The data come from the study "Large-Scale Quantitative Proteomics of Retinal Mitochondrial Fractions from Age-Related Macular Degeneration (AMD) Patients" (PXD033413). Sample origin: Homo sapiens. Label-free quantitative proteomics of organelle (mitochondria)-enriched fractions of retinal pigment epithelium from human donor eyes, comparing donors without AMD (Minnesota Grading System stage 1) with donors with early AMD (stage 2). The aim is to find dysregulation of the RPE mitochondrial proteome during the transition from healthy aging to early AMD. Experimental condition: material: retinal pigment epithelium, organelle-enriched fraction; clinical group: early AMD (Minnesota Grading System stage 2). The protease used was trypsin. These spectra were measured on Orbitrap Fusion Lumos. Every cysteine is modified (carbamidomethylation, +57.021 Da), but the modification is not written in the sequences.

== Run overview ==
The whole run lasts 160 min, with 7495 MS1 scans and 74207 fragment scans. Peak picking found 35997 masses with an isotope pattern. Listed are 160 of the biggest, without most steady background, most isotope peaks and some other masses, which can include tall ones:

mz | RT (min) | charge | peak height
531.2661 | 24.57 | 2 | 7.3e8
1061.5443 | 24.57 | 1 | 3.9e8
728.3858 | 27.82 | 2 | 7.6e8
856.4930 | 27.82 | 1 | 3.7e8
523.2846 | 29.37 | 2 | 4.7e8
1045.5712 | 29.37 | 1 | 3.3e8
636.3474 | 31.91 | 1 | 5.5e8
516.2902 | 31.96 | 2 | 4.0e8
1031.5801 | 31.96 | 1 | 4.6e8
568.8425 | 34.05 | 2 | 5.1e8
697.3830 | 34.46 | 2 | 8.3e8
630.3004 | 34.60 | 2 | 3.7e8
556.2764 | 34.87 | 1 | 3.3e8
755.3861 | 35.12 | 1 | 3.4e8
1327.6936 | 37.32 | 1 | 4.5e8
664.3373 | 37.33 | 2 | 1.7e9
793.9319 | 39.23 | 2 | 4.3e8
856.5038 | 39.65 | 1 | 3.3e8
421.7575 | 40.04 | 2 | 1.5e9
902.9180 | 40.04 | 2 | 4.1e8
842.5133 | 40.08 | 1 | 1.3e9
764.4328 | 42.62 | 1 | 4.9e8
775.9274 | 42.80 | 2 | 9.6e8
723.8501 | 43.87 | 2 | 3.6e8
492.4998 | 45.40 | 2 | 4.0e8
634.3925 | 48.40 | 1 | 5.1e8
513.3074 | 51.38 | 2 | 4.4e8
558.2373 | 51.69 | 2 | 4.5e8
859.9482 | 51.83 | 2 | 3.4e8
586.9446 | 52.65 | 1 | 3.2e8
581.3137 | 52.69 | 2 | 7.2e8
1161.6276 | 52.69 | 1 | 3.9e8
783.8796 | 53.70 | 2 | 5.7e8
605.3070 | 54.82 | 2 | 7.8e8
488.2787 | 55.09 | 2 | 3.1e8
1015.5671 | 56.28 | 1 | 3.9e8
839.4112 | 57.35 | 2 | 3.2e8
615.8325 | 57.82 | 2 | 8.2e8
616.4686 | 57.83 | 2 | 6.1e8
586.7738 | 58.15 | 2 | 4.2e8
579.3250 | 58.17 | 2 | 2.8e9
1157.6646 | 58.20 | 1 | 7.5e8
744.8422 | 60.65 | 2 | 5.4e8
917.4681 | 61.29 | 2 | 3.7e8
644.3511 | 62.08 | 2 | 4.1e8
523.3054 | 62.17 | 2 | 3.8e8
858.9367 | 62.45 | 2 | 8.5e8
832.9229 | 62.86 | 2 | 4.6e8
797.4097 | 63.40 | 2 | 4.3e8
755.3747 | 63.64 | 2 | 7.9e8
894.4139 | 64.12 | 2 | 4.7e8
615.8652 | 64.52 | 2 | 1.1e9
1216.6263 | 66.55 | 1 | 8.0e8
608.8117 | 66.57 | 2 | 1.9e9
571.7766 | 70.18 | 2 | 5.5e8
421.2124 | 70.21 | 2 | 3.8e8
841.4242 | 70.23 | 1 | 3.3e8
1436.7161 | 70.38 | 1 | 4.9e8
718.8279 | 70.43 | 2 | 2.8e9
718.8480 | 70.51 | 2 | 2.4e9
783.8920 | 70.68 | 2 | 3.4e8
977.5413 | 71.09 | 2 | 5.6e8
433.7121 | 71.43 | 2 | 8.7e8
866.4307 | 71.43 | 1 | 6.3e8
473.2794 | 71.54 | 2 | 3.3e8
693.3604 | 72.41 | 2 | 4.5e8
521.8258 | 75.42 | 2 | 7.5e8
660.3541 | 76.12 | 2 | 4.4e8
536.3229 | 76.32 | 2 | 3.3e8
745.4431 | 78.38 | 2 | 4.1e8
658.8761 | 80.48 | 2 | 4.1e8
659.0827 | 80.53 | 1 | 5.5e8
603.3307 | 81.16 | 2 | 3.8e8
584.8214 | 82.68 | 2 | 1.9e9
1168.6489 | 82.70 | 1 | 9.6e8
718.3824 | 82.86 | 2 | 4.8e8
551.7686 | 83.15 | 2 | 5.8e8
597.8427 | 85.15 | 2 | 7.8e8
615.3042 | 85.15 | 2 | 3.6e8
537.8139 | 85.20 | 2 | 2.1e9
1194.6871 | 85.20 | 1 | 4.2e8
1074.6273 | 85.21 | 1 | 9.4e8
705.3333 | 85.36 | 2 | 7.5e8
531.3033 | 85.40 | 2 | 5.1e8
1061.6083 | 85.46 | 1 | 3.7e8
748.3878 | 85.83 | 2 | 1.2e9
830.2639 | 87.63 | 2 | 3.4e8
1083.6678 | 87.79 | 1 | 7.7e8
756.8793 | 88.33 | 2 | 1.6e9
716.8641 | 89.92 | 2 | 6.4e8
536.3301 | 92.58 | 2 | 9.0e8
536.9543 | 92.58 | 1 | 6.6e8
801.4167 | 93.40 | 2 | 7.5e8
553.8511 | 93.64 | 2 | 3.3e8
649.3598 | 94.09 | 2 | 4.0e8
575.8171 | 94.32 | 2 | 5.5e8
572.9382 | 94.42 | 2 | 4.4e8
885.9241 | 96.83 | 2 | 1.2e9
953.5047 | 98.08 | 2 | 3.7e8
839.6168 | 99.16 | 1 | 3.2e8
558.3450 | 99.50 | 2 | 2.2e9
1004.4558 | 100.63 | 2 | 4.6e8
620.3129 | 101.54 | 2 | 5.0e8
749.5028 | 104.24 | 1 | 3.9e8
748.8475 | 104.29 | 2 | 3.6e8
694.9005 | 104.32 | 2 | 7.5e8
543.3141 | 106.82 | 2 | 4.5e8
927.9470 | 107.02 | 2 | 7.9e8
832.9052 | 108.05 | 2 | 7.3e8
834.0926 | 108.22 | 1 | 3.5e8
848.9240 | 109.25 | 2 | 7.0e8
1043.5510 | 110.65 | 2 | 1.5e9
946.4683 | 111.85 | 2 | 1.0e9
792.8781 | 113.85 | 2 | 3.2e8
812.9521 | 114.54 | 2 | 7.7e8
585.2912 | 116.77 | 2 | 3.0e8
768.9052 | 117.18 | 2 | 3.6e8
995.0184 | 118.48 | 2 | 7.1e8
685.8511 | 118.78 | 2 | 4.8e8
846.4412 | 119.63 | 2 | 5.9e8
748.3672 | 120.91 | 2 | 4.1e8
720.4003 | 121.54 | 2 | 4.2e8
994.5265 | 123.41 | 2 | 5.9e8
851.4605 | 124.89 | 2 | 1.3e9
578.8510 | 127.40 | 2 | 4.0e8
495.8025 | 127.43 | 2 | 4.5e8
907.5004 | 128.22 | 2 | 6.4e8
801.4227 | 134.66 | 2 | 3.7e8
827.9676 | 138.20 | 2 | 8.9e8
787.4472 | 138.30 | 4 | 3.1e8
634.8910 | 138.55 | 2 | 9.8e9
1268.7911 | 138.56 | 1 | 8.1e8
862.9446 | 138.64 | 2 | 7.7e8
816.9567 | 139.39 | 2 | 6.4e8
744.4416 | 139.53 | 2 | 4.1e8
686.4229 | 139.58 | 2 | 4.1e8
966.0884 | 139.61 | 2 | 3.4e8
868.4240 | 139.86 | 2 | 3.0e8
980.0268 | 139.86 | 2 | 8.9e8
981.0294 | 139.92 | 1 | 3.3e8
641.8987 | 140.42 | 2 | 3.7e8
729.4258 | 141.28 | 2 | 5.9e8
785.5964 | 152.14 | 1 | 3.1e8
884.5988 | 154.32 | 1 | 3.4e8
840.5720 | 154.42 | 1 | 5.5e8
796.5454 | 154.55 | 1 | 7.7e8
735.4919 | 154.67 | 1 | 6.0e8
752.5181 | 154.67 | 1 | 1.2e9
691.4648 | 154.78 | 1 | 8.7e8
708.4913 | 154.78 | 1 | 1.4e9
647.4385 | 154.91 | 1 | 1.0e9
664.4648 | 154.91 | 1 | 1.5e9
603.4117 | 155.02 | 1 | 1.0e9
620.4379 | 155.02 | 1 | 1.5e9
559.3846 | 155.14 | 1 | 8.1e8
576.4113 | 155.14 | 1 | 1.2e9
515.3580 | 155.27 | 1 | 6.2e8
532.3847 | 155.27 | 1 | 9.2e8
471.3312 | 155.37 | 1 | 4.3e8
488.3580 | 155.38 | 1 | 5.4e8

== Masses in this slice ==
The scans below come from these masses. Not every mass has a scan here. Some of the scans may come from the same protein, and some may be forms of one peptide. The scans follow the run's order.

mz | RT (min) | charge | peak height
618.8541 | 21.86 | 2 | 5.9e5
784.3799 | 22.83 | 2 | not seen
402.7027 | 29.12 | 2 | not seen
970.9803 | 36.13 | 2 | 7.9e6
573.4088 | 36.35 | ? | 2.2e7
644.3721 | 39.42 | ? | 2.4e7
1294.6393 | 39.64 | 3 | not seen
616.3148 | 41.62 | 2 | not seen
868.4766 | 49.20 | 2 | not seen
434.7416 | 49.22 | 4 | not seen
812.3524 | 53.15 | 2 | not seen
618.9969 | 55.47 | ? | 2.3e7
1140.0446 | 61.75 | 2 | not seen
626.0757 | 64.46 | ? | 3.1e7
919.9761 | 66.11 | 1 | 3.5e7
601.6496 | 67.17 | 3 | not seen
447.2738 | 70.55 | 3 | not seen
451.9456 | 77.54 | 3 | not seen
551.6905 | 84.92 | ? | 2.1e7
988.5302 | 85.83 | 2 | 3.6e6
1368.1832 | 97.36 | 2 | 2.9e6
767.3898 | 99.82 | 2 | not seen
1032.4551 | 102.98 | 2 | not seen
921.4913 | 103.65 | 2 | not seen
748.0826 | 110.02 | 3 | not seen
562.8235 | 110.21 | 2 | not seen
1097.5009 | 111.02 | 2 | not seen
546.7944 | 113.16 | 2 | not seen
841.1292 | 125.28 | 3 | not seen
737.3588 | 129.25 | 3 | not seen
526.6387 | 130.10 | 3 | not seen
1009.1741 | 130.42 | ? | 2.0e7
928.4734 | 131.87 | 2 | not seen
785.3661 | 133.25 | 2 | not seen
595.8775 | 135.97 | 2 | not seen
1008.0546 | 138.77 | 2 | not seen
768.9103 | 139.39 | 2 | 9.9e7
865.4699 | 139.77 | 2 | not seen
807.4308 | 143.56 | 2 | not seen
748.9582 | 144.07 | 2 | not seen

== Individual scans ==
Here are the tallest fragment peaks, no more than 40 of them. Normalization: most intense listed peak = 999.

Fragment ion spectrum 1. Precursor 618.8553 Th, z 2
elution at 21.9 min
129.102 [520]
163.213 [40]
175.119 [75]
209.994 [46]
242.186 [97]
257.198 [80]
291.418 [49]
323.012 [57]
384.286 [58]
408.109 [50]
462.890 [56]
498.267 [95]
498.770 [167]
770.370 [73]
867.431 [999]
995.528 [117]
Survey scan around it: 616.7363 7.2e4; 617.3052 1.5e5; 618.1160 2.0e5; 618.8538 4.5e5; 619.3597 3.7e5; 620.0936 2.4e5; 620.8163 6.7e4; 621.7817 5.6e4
Annotated peaks: 175.12 [y_1+], 867.43 [y_7+], 995.53 [y_8+], 498.27 [y_8++], 242.19 [b_2+], 257.20 [internal KK]
Suggested sequence: LKKPLEESHR
Certainty: probable, 90%

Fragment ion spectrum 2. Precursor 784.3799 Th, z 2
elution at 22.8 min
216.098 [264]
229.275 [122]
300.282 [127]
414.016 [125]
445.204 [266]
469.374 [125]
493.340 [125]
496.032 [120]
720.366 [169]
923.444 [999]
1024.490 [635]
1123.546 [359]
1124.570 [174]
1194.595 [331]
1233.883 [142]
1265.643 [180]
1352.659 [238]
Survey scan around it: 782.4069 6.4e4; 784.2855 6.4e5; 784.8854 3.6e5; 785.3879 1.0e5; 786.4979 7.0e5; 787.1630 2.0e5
Annotated peaks: 923.44 [y_9+], 1024.49 [y_10+], 1123.55 [y_11+], 1194.60 [y_12+], 1265.64 [y_13+], 1352.66 [y_14+], 216.10 [b_2+], 445.20 [b_5+]
Suggested sequence: SQSAAVTPSSTTSSTR
Certainty: probable, 90%

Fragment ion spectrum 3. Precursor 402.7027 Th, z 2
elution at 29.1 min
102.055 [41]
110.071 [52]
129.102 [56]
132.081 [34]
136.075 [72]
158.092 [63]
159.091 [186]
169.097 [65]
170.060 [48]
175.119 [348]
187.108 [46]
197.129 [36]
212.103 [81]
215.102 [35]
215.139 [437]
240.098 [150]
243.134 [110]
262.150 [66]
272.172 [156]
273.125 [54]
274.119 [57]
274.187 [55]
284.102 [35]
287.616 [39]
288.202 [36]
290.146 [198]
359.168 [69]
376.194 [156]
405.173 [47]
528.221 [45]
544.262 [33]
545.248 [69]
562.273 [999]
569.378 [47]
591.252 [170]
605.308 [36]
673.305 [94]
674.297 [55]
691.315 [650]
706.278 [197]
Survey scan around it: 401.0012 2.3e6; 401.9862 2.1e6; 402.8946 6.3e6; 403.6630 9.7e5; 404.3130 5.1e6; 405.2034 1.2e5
Annotated peaks: nothing assigned
Suggested sequence: unknown

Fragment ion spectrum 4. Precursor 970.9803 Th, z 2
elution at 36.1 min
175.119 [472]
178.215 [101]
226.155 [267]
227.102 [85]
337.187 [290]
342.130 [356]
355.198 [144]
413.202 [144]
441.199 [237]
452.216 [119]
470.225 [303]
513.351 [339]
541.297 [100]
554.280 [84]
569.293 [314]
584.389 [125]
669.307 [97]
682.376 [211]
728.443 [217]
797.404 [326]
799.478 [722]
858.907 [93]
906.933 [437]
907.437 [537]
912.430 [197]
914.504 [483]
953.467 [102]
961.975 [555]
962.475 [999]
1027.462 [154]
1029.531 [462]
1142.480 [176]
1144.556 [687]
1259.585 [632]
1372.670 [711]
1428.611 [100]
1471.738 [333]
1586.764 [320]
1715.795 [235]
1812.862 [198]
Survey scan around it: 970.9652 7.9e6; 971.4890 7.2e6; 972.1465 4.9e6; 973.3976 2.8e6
Annotated peaks: nothing assigned
Suggested sequence: unidentified

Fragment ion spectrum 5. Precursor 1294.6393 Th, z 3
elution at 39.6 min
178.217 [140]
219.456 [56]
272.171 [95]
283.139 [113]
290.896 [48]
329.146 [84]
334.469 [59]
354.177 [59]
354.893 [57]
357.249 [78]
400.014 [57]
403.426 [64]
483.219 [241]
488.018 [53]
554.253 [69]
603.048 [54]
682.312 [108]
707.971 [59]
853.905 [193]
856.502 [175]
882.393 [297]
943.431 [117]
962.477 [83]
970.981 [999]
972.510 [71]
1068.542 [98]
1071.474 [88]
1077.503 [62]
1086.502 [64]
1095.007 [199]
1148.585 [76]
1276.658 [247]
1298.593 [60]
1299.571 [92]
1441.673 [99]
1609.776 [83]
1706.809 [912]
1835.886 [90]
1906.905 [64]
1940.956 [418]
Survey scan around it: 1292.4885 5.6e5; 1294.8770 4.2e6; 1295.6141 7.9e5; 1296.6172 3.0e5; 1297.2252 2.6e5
Annotated peaks: 272.17 [y_2+], 943.43 [y_9+], 1071.47 [y_10+], 1299.57 [y_12+], 1441.67 [y_14+], 1609.78 [y_16+], 1706.81 [y_17+], 853.91 [y_17++], 1835.89 [y_18+], 1906.91 [y_19+], 1095.01 [y_22++], 1086.50 [y_22-NH3++], 283.14 [internal PGQ], 329.15 [internal AQE], 354.18 [internal APGQ], 483.22 [internal PGQAE]
Suggested sequence: LGVQVREELLRAQEAPGQAEPPAAAEVQGAGNENEPR picked at isotope +1
Certainty: unlikely, 30%
Lower-ranked matches: LGVQVREELLRAQ[Deamidated]EAPGQAEPPAAAEVQGAGNENEPR [unlikely, 30%]; LGVQ[Deamidated]VREELLRAQEAPGQAEPPAAAEVQGAGNENEPR [unlikely, 25%]; something else [unlikely, 15%]

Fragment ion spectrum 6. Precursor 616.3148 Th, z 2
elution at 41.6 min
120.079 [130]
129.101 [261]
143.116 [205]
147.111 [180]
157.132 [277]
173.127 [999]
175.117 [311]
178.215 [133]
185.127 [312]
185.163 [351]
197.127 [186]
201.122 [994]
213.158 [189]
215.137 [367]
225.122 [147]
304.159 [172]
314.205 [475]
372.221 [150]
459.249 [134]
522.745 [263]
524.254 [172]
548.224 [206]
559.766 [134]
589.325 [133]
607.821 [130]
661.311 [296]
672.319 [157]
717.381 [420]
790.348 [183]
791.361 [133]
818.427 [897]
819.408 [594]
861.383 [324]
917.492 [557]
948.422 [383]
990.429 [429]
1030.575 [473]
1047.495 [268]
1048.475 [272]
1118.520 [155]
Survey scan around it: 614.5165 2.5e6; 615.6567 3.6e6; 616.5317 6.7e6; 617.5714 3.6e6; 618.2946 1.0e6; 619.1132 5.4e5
Annotated peaks: 175.12 [y_1+], 672.32 [y_5+], 819.41 [y_6+], 948.42 [y_7+], 1047.50 [y_8+], 524.25 [y_8++], 1118.52 [y_9+], 559.77 [y_9++], 185.13 [b_2+], 157.13 [a_2+], 120.08 [immonium F]
Suggested sequence: IAVEFCHVTR
Certainty: confident, 99%
Further peaks fit a co-eluting peptide: TVIVTGANTGIGK, 2+, precursor 615.85. Ions: 147.11 [y_1+], 201.12 [b_2+], 314.21 [b_3+], 589.33 [y_6+], 717.38 [y_8+], 818.43 [y_9+], 917.49 [y_10+], 1030.58 [y_11+]

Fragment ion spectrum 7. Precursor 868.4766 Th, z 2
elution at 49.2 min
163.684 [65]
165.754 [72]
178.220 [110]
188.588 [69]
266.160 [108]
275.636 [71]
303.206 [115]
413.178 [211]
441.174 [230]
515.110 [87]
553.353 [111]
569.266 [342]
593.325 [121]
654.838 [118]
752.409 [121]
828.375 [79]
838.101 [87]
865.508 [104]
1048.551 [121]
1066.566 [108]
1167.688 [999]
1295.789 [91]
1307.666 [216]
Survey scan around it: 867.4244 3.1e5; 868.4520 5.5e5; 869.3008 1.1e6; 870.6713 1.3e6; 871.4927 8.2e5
Annotated peaks: 303.21 [y_3+], 553.35 [y_5+], 1167.69 [y_11+], 1295.79 [y_12+], 441.17 [b_4+], 569.27 [b_5+], 413.18 [a_4+], 266.16 [internal HK]
Suggested sequence: TSDHKPVSALFHIGVK
Certainty: probable, 90%

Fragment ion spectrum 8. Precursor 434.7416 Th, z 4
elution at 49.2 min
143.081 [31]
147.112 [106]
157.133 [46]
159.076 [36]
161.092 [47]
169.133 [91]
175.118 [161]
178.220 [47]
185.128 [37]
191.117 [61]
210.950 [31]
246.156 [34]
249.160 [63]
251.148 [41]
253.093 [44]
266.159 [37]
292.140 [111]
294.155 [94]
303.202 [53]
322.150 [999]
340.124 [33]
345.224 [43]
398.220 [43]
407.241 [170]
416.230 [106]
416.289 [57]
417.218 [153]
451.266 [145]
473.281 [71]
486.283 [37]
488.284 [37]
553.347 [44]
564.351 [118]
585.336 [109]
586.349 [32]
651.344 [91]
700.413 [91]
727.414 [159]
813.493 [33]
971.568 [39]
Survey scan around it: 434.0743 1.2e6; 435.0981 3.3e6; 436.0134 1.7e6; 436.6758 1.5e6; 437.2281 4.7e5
Annotated peaks: 147.11 [y_1+], 303.20 [y_3+], 416.29 [y_4+], 553.35 [y_5+], 700.41 [y_6+], 813.49 [y_7+], 971.57 [y_9+], 486.28 [y_9++], 161.09 [a_2+]
Suggested sequence: TSDHKPVSALFHIGVK
Certainty: probable, 90%

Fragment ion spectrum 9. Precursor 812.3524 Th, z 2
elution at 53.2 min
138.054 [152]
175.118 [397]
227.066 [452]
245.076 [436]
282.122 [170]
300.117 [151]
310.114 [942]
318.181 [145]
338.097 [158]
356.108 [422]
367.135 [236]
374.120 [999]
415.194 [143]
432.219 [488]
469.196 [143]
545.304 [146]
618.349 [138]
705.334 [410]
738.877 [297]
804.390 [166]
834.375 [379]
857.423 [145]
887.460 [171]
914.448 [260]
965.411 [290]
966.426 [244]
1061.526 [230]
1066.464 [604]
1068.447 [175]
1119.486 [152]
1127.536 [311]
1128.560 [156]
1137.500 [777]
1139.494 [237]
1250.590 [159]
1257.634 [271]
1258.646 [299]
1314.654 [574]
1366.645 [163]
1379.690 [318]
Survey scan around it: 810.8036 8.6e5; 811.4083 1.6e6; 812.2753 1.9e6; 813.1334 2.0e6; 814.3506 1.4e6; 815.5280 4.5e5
Annotated peaks: 432.22 [y_4+], 545.30 [y_5+], 705.33 [y_6+], 834.38 [y_7+], 965.41 [y_8+], 1066.46 [y_9+], 1137.50 [y_10+], 1250.59 [y_11+], 245.08 [b_2+], 374.12 [b_3+], 415.19 [y_4-NH3+], 1119.49 [y_10-H2O+], 227.07 [b_2-H2O+], 356.11 [b_3-H2O+], 469.20 [b_4-H2O+]
Suggested sequence: EDEIATMECINNGK
Certainty: confident, 99%

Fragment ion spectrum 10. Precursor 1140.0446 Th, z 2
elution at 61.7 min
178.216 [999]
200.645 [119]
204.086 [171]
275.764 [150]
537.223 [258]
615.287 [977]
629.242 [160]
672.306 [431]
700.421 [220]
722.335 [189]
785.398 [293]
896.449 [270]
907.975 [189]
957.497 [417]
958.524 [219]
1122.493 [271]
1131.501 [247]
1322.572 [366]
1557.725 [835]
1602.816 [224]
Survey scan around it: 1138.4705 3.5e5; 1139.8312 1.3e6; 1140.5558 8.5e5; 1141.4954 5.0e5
Annotated peaks: 700.42 [y_6+], 957.50 [y_8+], 1557.73 [y_14+], 537.22 [b_6+], 722.34 [b_8+], 1322.57 [b_14+]
Suggested sequence: TSGFGSGKPSEASEPCPTELLK
Certainty: possible, 60%
Lower-ranked matches: something else [possible, 40%]

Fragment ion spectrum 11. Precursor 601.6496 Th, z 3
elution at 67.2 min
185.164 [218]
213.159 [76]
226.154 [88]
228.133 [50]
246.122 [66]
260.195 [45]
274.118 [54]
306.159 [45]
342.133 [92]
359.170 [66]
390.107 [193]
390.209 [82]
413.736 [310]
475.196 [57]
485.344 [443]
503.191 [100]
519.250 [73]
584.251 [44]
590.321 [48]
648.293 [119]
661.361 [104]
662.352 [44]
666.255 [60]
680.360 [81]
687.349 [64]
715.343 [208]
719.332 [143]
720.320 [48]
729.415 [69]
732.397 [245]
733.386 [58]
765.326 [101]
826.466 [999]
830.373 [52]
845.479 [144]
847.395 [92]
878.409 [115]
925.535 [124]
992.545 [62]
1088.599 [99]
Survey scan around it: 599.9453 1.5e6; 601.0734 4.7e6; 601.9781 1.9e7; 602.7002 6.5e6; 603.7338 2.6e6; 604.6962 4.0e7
Annotated peaks: 260.20 [y_2+], 485.34 [y_4+], 729.42 [y_6+], 826.47 [y_7+], 413.74 [y_7++], 925.54 [y_8+], 1088.60 [y_9+], 213.16 [b_2+], 715.34 [b_7+], 878.41 [b_8+], 584.25 [b_6-H2O+], 185.16 [a_2+], 687.35 [a_7+], 226.15 [internal PK], 390.11 [internal CGGD], 680.36 [internal PEDPKL]
Suggested sequence: VLCGGDIYVPEDPKLK
Certainty: probable, 90%

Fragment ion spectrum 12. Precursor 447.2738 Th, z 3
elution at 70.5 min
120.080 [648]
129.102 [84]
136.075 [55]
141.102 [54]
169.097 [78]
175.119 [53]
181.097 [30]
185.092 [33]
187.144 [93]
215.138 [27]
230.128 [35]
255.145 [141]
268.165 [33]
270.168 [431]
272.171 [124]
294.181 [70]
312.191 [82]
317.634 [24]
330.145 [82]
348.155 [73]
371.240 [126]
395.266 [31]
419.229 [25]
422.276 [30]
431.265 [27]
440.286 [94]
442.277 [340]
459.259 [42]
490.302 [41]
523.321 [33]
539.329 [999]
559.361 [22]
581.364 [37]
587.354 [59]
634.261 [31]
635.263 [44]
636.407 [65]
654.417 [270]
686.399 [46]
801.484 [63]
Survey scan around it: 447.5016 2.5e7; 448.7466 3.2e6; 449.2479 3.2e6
Annotated peaks: 175.12 [y_1+], 272.17 [y_2+], 371.24 [y_3+], 442.28 [y_4+], 539.33 [y_5+], 270.17 [y_5++], 686.40 [y_6+], 215.14 [b_2+], 440.29 [b_4+], 654.42 [b_6+], 801.48 [b_7+], 255.15 [y_2-NH3+], 422.28 [b_4-H2O+], 523.32 [b_5-H2O+], 636.41 [b_6-H2O+], 187.14 [a_2+], 141.10 [internal PA-CO], 169.10 [internal PA], 268.17 [internal PAV], 294.18 [internal PTL-H2O], 312.19 [internal PTL], 459.26 [internal PTLF], 120.08 [immonium F]
Suggested sequence: TLKPTLFPAVPR
Certainty: confident, 99%

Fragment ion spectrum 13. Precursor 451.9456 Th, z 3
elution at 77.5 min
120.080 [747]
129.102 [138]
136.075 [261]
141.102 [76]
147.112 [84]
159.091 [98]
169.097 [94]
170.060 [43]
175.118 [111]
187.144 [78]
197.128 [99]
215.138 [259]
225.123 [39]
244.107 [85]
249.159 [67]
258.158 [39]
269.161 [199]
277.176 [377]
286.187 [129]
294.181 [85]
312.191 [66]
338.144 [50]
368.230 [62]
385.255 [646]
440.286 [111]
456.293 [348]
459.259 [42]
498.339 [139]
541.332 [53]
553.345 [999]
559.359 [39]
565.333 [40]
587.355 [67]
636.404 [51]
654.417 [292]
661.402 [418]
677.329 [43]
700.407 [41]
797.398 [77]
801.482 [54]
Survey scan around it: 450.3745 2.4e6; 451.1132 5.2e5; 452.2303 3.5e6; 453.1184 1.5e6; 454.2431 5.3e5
Against scan 12, the neutral mass is about 14.02 Da heavier. Shared peaks include that scan's b_2+, b_4+, b_6+ and b_7+. Moved by the same mass, divided by the ion's charge: scan 12's y_2+ to 286.19, y_3+ to 385.26, y_4+ to 456.29, y_5+ to 553.35, y_5++ to 277.18.
Annotated peaks: 286.19 [y_2+], 385.26 [y_3+], 456.29 [y_4+], 553.35 [y_5+], 277.18 [y_5++], 700.41 [y_6+], 215.14 [b_2+], 440.29 [b_4+], 541.33 [b_5+], 654.42 [b_6+], 801.48 [b_7+], 269.16 [y_2-NH3+], 368.23 [y_3-NH3+], 197.13 [b_2-H2O+], 636.40 [b_6-H2O+], 187.14 [a_2+], 141.10 [internal PA-CO], 169.10 [internal PA], 294.18 [internal PTL-H2O], 312.19 [internal PTL], 459.26 [internal PTLF], 120.08 [immonium F]
Suggested sequence: TLKPTLFPAVPR[Methyl]
Certainty: likely, 70%
Lower-ranked matches: something else [unlikely, 30%]

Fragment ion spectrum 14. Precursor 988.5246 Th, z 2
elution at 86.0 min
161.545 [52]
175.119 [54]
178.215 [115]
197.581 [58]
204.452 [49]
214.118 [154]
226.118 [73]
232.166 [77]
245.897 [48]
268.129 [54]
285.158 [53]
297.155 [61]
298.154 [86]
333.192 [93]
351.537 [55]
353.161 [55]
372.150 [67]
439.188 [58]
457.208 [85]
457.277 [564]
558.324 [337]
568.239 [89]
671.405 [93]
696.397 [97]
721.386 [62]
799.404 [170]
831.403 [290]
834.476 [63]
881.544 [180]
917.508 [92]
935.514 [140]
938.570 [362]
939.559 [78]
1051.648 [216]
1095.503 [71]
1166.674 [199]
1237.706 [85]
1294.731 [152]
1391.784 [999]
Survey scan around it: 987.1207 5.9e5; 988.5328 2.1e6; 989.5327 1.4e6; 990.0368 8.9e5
Annotated peaks: nothing assigned
Suggested sequence: no reliable match

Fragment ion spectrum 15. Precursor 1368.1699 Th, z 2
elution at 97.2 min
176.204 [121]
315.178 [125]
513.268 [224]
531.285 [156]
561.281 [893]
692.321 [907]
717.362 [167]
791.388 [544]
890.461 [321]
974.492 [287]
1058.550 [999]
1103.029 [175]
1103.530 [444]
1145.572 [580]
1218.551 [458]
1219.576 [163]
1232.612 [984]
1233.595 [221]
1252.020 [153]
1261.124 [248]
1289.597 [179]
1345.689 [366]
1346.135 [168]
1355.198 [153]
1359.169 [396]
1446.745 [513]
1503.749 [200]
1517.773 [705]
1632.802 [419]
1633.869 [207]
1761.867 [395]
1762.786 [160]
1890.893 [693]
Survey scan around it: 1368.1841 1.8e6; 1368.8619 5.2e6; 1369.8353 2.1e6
Annotated peaks: 561.28 [y_5+], 692.32 [y_6+], 791.39 [y_7+], 890.46 [y_8+], 1058.55 [y_10+], 1145.57 [y_11+], 1232.61 [y_12+], 1345.69 [y_13+], 1446.75 [y_14+], 1517.77 [y_15+], 1632.80 [y_16+], 1761.87 [y_17+], 1890.89 [y_18+], 1103.03 [y_20++], 1261.12 [y_23++], 531.29 [b_5+], 717.36 [b_6+], 974.49 [b_8+], 1103.53 [b_9+], 1218.55 [b_10+], 1289.60 [b_11+], 1503.75 [b_13+], 513.27 [b_5-H2O+], 1359.17 [p-H2O++], 315.18 [internal WK]
Suggested sequence: TITSQWKEEDATLSSPAVVMPTMGR
Certainty: confident, 99%

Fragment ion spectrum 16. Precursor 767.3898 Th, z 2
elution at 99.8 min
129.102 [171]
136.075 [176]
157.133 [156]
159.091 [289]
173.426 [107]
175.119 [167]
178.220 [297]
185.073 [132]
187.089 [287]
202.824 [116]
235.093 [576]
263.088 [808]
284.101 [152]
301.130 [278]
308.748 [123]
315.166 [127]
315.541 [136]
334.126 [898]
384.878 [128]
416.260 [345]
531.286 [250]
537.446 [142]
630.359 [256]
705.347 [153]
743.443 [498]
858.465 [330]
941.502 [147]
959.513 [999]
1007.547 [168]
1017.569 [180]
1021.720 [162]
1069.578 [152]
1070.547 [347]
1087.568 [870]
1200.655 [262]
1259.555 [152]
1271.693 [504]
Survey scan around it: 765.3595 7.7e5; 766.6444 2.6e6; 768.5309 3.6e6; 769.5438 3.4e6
Annotated peaks: 175.12 [y_1+], 416.26 [y_3+], 531.29 [y_4+], 630.36 [y_5+], 743.44 [y_6+], 858.47 [y_7+], 959.51 [y_8+], 1087.57 [y_9+], 1200.66 [y_10+], 1271.69 [y_11+], 263.09 [b_2+], 334.13 [b_3+], 941.50 [y_8-H2O+], 1070.55 [y_9-NH3+], 235.09 [a_2+]
Suggested sequence: MMALQTDIVDLQR
Certainty: confident, 99%

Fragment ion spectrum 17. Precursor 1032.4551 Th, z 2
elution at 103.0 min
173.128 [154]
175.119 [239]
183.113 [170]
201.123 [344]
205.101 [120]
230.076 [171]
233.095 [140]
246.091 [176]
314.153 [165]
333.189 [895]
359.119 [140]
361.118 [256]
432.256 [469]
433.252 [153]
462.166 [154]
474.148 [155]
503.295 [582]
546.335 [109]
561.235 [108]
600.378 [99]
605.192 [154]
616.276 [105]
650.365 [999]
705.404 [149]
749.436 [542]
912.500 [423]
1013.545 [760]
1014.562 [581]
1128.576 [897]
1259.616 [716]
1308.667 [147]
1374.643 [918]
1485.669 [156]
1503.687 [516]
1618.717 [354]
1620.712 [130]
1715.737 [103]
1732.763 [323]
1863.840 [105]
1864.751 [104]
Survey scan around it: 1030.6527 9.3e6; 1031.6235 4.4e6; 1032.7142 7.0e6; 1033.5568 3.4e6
Annotated peaks: 175.12 [y_1+], 333.19 [y_3+], 432.26 [y_4+], 503.30 [y_5+], 650.37 [y_6+], 749.44 [y_7+], 912.50 [y_8+], 1013.55 [y_9+], 1128.58 [y_10+], 1259.62 [y_11+], 1374.64 [y_12+], 1503.69 [y_13+], 1618.72 [y_14+], 1732.76 [y_15+], 201.12 [b_2+], 561.24 [b_5+], 1485.67 [y_13-H2O+], 1715.74 [y_15-NH3+], 183.11 [b_2-H2O+], 314.15 [b_3-H2O+], 173.13 [a_2+], 205.10 [internal TM-CO], 230.08 [internal ND], 233.10 [internal TM], 246.09 [internal MN], 359.12 [internal NDE], 361.12 [internal MND], 462.17 [internal TMND], 474.15 [internal NDED]
Suggested sequence: VTMNDEDMDTYVFAVGTR
Certainty: confident, 99%

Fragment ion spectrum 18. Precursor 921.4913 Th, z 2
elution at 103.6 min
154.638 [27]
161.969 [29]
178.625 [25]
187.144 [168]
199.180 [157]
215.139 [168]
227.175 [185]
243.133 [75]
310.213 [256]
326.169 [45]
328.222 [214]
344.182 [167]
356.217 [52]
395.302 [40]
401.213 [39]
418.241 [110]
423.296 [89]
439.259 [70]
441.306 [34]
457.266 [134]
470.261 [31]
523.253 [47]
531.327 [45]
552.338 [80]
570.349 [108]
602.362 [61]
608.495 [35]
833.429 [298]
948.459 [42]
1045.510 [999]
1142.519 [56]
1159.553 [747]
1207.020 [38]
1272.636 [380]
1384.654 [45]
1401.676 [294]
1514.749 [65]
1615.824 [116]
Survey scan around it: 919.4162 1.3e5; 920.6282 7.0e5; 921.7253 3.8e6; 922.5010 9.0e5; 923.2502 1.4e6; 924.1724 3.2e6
Annotated peaks: 418.24 [y_3+], 531.33 [y_4+], 602.36 [y_5+], 833.43 [y_7+], 948.46 [y_8+], 1045.51 [y_9+], 523.25 [y_9++], 1159.55 [y_10+], 1272.64 [y_11+], 1401.68 [y_12+], 1514.75 [y_13+], 1615.82 [y_14+], 227.18 [b_2+], 328.22 [b_3+], 441.31 [b_4+], 570.35 [b_5+], 401.21 [y_3-NH3+], 1142.52 [y_10-NH3+], 1384.65 [y_12-NH3+], 310.21 [b_3-H2O+], 423.30 [b_4-H2O+], 552.34 [b_5-H2O+], 199.18 [a_2+], 187.14 [internal IT-CO], 215.14 [internal IT], 243.13 [internal IE], 326.17 [internal TIE-H2O], 344.18 [internal TIE], 356.22 [internal IEI], 457.27 [internal ITIE], 470.26 [internal IEIN]
Suggested sequence: LITIEINPDCAAITQR[Methyl]
Certainty: probable, 85%
Lower-ranked matches: something else [unlikely, 15%]

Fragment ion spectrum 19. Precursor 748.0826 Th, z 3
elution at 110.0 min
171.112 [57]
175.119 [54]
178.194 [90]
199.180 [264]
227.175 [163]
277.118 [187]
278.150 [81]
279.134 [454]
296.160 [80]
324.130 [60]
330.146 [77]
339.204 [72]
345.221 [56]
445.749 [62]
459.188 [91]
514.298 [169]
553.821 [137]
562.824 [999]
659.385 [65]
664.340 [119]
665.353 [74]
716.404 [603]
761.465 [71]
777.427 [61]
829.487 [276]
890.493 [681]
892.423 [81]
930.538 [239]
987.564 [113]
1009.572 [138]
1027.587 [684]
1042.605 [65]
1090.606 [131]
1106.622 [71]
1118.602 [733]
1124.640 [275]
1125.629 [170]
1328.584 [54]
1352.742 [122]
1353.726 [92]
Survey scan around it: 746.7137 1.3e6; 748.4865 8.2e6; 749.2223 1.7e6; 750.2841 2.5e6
Annotated peaks: 175.12 [y_1+], 345.22 [y_3+], 659.39 [y_6+], 716.40 [y_7+], 829.49 [y_8+], 930.54 [y_9+], 1027.59 [y_10+], 514.30 [y_10++], 1124.64 [y_11+], 562.82 [y_11++], 1352.74 [y_13+], 227.18 [b_2+], 761.47 [b_7+], 987.56 [b_9+], 1118.60 [b_10+], 1009.57 [y_10-H2O+], 1106.62 [y_11-H2O+], 553.82 [y_11-H2O++], 199.18 [a_2+], 1090.61 [a_10+], 171.11 [internal LG], 278.15 [internal PPT-H2O], 296.16 [internal PPT], 324.13 [internal GHE]
Suggested sequence: LLIQVGHEPMPPTLGTNVLGR
Certainty: confident, 99%

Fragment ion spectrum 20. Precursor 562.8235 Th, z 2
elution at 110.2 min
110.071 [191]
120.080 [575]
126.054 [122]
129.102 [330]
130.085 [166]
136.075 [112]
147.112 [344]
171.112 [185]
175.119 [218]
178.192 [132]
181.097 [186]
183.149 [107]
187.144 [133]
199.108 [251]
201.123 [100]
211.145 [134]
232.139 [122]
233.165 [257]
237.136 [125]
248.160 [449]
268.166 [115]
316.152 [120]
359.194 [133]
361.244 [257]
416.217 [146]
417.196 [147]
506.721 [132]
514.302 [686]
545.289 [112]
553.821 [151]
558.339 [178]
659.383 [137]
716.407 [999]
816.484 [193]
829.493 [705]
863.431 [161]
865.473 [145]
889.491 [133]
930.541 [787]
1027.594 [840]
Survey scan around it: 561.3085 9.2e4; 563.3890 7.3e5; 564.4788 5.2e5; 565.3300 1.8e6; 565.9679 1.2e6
Against scan 19, this peptide measures about 1117.59 Da lighter. The peaks in common include scan 19's y_1+, y_6+, y_7+, y_8+, y_9+, y_10+ and y_10++.
Annotated peaks: 175.12 [y_1+], 232.14 [y_2+], 558.34 [y_5+], 659.38 [y_6+], 716.41 [y_7+], 829.49 [y_8+], 930.54 [y_9+], 1027.59 [y_10+], 514.30 [y_10++], 268.17 [a_3+], 553.82 [p-H2O++], 171.11 [internal LG], 181.10 [internal PT-H2O], 199.11 [internal PT]
Suggested sequence: PPTLGTNVLGR
Certainty: confident, 99%

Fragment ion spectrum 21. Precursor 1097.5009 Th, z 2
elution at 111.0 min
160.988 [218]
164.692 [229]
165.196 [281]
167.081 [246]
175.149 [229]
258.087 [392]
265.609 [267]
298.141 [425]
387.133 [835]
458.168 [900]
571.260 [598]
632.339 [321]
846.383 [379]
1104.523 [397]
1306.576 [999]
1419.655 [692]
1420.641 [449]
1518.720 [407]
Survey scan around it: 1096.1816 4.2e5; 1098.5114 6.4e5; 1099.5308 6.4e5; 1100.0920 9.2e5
Annotated peaks: 632.34 [y_6+], 1104.52 [y_10+], 1306.58 [y_12+], 1419.66 [y_13+], 1518.72 [y_14+]
Suggested sequence: VDDSTGTVISDVEEDAGELSR
Certainty: probable, 90%

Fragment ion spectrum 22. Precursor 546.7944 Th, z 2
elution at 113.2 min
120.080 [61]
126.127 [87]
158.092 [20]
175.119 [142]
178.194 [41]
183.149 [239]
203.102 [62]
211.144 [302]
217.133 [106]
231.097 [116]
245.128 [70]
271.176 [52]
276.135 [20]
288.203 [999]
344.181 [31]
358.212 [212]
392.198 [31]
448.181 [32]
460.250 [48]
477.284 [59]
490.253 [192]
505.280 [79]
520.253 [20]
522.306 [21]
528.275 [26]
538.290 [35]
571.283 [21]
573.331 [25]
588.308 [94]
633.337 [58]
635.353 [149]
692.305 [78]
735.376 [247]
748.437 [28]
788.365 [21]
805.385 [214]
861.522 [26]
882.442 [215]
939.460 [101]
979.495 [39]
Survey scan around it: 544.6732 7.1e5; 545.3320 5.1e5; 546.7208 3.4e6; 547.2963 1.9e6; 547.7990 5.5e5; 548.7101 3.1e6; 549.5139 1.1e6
Annotated peaks: 175.12 [y_1+], 735.38 [y_6+], 882.44 [y_7+], 979.50 [y_8+], 490.25 [y_8++], 211.14 [b_2+], 358.21 [b_3+], 158.09 [y_1-NH3+], 183.15 [a_2+], 120.08 [immonium F]
Suggested sequence: LPFQGFIDR
Certainty: likely, 75%
Lower-ranked matches: LPFQGFDIR [unlikely, 20%]

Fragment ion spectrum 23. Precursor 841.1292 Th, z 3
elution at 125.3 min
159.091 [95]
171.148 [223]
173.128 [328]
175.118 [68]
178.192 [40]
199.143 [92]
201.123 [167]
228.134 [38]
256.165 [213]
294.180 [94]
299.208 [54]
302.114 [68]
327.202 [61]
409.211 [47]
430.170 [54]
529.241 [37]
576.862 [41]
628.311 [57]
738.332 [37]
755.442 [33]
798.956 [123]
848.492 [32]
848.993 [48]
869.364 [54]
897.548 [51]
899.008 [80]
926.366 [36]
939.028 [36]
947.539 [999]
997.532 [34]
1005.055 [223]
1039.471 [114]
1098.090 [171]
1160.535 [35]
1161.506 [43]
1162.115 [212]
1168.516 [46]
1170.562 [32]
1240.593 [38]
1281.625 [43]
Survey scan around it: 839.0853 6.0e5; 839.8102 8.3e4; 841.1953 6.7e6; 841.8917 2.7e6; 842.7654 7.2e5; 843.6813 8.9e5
Annotated peaks: 175.12 [y_1+], 897.55 [y_8+], 576.86 [y_10++], 755.44 [y_13++], 798.96 [y_14++], 848.49 [y_15++], 899.01 [y_16++], 947.54 [y_17++], 1005.06 [y_18++], 1098.09 [y_19++], 1162.12 [y_21++], 199.14 [b_2+], 256.17 [b_3+], 327.20 [b_4+], 628.31 [b_6+], 939.03 [y_17-NH3++], 171.15 [a_2+], 299.21 [a_4+], 228.13 [internal VGA], 302.11 [internal WD], 430.17 [internal GAWD], 159.09 [immonium W], 848.99 [y_15++ iso1]
Suggested sequence: VVGAWDPTVSVEEVRPQITALVR
Certainty: confident, 99%
Further peaks fit a co-eluting peptide: TVLSANADHMAQIEGLMDDVDFK, 3+, precursor 840.73. Ions: 201.12 [b_2+], 294.18 [y_2+], 738.33 [y_6+], 869.36 [y_7+], 1039.47 [y_9+], 1168.52 [y_10+]

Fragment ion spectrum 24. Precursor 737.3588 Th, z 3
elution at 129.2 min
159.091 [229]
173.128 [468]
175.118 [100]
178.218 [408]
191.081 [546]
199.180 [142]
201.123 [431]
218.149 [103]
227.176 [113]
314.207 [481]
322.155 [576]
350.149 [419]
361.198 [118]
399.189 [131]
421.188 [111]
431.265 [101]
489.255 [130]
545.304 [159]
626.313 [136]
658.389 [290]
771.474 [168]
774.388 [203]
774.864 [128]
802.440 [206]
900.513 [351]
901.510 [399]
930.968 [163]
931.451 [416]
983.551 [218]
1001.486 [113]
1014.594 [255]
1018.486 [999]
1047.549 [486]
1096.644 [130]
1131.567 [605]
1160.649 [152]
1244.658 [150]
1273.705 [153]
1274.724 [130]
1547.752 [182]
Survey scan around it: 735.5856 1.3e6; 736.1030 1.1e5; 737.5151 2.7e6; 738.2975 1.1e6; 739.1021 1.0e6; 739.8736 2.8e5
Annotated peaks: 175.12 [y_1+], 361.20 [y_2+], 489.26 [y_3+], 626.31 [y_4+], 931.45 [y_7+], 1018.49 [y_8+], 1131.57 [y_9+], 1244.66 [y_10+], 1547.75 [y_13+], 774.39 [y_13++], 930.97 [y_16++], 350.15 [b_2+], 421.19 [b_3+], 322.16 [a_2+], 199.18 [internal II-CO], 227.18 [internal II], 159.09 [immonium W]
Suggested sequence: YWAEISDTIISGTFHQWR
Certainty: confident, 99%
Further peaks fit a co-eluting peptide: TVLIM[Oxidation]ELINNVAK, 2+, precursor 737.42. Ions: 201.12 [b_2+], 218.15 [y_2+], 314.21 [b_3+], 545.30 [y_5+], 658.39 [y_6+], 771.47 [y_7+], 900.51 [y_8+], 1047.55 [y_9+]

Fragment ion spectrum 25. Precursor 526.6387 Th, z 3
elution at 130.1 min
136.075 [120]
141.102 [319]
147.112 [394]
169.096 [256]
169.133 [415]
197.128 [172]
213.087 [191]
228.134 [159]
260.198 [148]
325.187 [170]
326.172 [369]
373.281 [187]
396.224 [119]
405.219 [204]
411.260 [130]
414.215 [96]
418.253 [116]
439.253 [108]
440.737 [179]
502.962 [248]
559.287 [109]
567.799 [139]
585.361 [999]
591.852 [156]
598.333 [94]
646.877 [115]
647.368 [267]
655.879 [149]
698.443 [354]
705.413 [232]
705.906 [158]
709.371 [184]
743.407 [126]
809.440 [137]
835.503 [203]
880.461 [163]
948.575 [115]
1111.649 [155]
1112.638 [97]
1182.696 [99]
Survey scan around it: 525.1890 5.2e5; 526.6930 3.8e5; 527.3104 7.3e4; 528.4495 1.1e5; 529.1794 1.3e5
Annotated peaks: 147.11 [y_1+], 260.20 [y_2+], 373.28 [y_3+], 585.36 [y_5+], 698.44 [y_6+], 835.50 [y_7+], 418.25 [y_7++], 948.58 [y_8+], 1111.65 [y_9+], 1182.70 [y_10+], 591.85 [y_10++], 655.88 [y_11++], 705.41 [y_12++], 502.96 [y_13+++], 169.10 [b_2+], 396.22 [b_4+], 743.41 [b_7+], 880.46 [b_8+], 440.74 [b_8++], 646.88 [y_11-H2O++], 647.37 [y_11-NH3++], 141.10 [a_2+], 169.13 [internal PV-CO], 197.13 [internal PV], 213.09 [internal PD], 228.13 [internal VQ], 325.19 [internal PVQ], 326.17 [internal IPD], 414.22 [internal YLH], 439.25 [internal IPDI], 559.29 [internal PVQAY], 136.08 [immonium Y]
Suggested sequence: APVQAYLHIPDIIK
Certainty: confident, 99%

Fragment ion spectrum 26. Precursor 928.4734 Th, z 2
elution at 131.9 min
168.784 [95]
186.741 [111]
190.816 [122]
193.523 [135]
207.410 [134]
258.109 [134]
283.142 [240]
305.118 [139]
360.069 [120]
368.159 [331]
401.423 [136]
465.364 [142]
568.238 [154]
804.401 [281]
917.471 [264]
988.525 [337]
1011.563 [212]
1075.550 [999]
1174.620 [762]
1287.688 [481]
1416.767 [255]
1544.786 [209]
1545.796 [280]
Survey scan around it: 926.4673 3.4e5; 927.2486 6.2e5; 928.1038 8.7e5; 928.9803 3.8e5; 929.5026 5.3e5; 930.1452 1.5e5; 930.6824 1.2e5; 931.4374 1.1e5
Annotated peaks: nothing assigned
Suggested sequence: unknown

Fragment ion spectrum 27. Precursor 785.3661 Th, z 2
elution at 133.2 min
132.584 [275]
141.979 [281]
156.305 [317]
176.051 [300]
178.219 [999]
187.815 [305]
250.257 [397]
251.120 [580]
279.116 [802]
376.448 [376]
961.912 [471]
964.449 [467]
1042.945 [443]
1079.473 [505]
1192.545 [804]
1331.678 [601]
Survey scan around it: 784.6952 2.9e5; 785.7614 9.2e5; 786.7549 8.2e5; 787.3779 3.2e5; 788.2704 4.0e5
Annotated peaks: 964.45 [y_8+], 1079.47 [y_9+], 1192.55 [y_10+], 279.12 [b_2+], 251.12 [a_2+]
Suggested sequence: MFVLDE[Methyl]ADEMLSR
Certainty: unlikely, 15%
Lower-ranked matches: MFVLDEADE[Methyl]MLSR [unlikely, 15%]; MFVLDEAD[Methyl]EMLSR [unlikely, 10%]; something else [possible, 60%]

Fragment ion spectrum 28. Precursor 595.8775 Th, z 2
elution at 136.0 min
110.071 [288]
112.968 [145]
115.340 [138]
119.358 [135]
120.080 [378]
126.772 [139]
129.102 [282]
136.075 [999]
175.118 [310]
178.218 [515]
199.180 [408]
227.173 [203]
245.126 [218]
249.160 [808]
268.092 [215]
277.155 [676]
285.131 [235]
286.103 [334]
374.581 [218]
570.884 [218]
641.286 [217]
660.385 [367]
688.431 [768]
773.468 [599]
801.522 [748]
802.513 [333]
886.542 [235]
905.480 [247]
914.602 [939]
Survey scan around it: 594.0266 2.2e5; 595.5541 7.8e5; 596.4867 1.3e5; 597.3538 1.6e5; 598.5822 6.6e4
Annotated peaks: 175.12 [y_1+], 688.43 [y_6+], 801.52 [y_7+], 914.60 [y_8+], 277.16 [b_2+], 249.16 [a_2+], 199.18 [internal LL-CO], 227.17 [internal LL], 136.08 [immonium Y]
Suggested sequence: YLLLTSIVLR
Certainty: probable, 90%

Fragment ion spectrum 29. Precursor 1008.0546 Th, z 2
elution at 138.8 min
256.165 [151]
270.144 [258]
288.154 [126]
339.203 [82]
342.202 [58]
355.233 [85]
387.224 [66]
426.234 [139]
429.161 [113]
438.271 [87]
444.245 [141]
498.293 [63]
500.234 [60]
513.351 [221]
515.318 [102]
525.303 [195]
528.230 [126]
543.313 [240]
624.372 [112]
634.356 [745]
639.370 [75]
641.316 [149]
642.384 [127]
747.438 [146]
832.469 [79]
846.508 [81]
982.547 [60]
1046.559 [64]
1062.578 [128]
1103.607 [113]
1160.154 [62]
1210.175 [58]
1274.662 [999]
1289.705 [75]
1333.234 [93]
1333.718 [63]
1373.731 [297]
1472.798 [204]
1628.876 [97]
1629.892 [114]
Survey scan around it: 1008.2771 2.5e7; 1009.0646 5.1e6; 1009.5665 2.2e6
Annotated peaks: nothing assigned
Suggested sequence: none found

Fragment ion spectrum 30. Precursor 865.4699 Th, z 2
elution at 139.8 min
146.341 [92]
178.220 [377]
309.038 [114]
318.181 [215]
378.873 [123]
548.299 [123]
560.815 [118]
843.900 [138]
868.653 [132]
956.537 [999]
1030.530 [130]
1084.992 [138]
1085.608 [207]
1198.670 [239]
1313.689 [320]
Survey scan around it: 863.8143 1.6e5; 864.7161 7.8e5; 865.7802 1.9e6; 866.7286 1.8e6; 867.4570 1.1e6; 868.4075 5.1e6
Annotated peaks: 956.54 [y_8+], 1198.67 [y_10+], 1313.69 [y_11+], 318.18 [b_3+]
Suggested sequence: AVFVDLEPTVIDE[Methyl]IR
Certainty: unlikely, 20%
Lower-ranked matches: AVFVDLEPTVID[Methyl]EIR [unlikely, 10%]; AVFVDLEPTVIDEIR[Methyl] [unlikely, 5%]; something else [likely, 65%]

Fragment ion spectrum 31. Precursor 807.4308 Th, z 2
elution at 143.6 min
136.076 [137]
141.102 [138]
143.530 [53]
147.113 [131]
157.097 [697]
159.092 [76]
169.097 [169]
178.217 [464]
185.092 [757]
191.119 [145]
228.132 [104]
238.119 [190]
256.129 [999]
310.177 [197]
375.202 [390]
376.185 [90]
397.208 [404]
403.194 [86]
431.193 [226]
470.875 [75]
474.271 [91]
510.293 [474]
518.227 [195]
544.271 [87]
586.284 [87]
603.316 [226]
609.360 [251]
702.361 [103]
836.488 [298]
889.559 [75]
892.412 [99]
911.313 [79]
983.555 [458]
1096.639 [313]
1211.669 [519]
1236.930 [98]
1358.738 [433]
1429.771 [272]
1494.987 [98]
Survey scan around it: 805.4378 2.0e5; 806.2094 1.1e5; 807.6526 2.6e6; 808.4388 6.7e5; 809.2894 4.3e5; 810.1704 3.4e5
Annotated peaks: 147.11 [y_1+], 310.18 [y_2+], 397.21 [y_3+], 510.29 [y_4+], 609.36 [y_5+], 836.49 [y_7+], 983.56 [y_8+], 1096.64 [y_9+], 1211.67 [y_10+], 1358.74 [y_11+], 1429.77 [y_12+], 185.09 [b_2+], 256.13 [b_3+], 403.19 [b_4+], 518.23 [b_5+], 892.41 [b_8+], 238.12 [b_3-H2O+], 157.10 [a_2+], 228.13 [a_3+], 375.20 [a_4+], 141.10 [internal PA-CO], 169.10 [internal PA], 376.19 [internal FDL], 431.19 [internal PAFD], 474.27 [internal FNLV], 136.08 [immonium Y]
Suggested sequence: SPAFDLFNLVLSYK
Certainty: confident, 99%

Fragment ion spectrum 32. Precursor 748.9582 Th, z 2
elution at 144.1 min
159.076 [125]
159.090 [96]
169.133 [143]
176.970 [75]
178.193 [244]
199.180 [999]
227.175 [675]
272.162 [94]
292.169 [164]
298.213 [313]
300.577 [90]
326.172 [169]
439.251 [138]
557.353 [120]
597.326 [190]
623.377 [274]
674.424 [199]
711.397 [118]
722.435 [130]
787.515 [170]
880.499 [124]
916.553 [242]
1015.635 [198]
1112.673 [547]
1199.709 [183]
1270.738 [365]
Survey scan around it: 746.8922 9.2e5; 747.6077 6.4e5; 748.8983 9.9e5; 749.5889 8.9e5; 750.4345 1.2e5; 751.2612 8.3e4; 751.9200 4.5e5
Annotated peaks: nothing assigned
Suggested sequence: no confident match

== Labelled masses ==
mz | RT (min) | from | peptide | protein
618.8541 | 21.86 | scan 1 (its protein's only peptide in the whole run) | LKKPLEESHR | RUFY3 (or a close relative) (rests on one peptide)
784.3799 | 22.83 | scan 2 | SQSAAVTPSSTTSSTR | ADRM1
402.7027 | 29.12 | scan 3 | unknown | -
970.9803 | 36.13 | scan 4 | unknown | -
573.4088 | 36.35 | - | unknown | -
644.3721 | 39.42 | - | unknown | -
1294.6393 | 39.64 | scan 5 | LGVQVREELLRAQEAPGQAEPPAAAEVQGAGNENEPR picked at isotope +1 (uncertain) | NHERF1
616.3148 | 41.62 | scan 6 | IAVEFCHVTR | VPS53
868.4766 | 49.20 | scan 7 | TSDHKPVSALFHIGVK | OCRL
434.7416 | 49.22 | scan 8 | TSDHKPVSALFHIGVK | OCRL
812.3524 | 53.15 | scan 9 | EDEIATMECINNGK | ALDH9A1
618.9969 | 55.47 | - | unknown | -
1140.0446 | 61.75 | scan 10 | TSGFGSGKPSEASEPCPTELLK (uncertain) | MTCL1, if the peptide is right
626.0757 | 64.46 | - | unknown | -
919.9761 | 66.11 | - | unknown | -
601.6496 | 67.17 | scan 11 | VLCGGDIYVPEDPKLK | ALDH9A1
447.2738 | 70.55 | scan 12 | TLKPTLFPAVPR | ACSL5
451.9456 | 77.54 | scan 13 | TLKPTLFPAVPR[Methyl] (uncertain) | ACSL5, if the peptide is right
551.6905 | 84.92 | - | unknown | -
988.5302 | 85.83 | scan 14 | unknown | -
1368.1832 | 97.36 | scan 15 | TITSQWKEEDATLSSPAVVMPTMGR | ALDH6A1
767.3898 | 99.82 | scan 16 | MMALQTDIVDLQR | IKBKB
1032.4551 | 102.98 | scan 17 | VTMNDEDMDTYVFAVGTR | CCDC47
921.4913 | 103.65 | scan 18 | LITIEINPDCAAITQR[Methyl] | COMT
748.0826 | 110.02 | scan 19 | LLIQVGHEPMPPTLGTNVLGR | MTCH1
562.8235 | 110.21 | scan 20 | PPTLGTNVLGR | MTCH1
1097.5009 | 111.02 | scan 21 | VDDSTGTVISDVEEDAGELSR | SSX2IP
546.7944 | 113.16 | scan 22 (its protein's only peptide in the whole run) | LPFQGFIDR (uncertain) | MYO15A, if the peptide is right (rests on one peptide)
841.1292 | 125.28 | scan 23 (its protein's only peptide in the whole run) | VVGAWDPTVSVEEVRPQITALVR | GPX7 (rests on one peptide)
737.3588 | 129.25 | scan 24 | YWAEISDTIISGTFHQWR | SIGMAR1
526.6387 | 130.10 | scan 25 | APVQAYLHIPDIIK | PC
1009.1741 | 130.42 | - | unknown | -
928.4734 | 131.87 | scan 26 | unknown | -
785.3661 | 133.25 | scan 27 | MFVLDE[Methyl]ADEMLSR (only a guess) | EIF4A1 (or a close relative), if the peptide is right
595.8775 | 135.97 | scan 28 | YLLLTSIVLR | TMEM168
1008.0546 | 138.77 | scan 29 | unknown | -
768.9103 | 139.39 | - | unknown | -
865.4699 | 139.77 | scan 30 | AVFVDLEPTVIDE[Methyl]IR (only a guess) | TUBA4A, if the peptide is right
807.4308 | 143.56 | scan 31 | SPAFDLFNLVLSYK | ZFYVE27
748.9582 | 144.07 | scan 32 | unknown | -

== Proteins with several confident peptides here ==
- Scans 9 and 11: 2 peptides of 4-trimethylaminobutyraldehyde dehydrogenase (ALDH9A1, P49189). These scans cover residues 88-101 and 353-368 of its 494 residues.
- Scans 19 and 20: 2 peptides of Mitochondrial carrier homolog 1 (MTCH1, Q9NZJ7). These scans cover residues 104-124 of its 389 residues.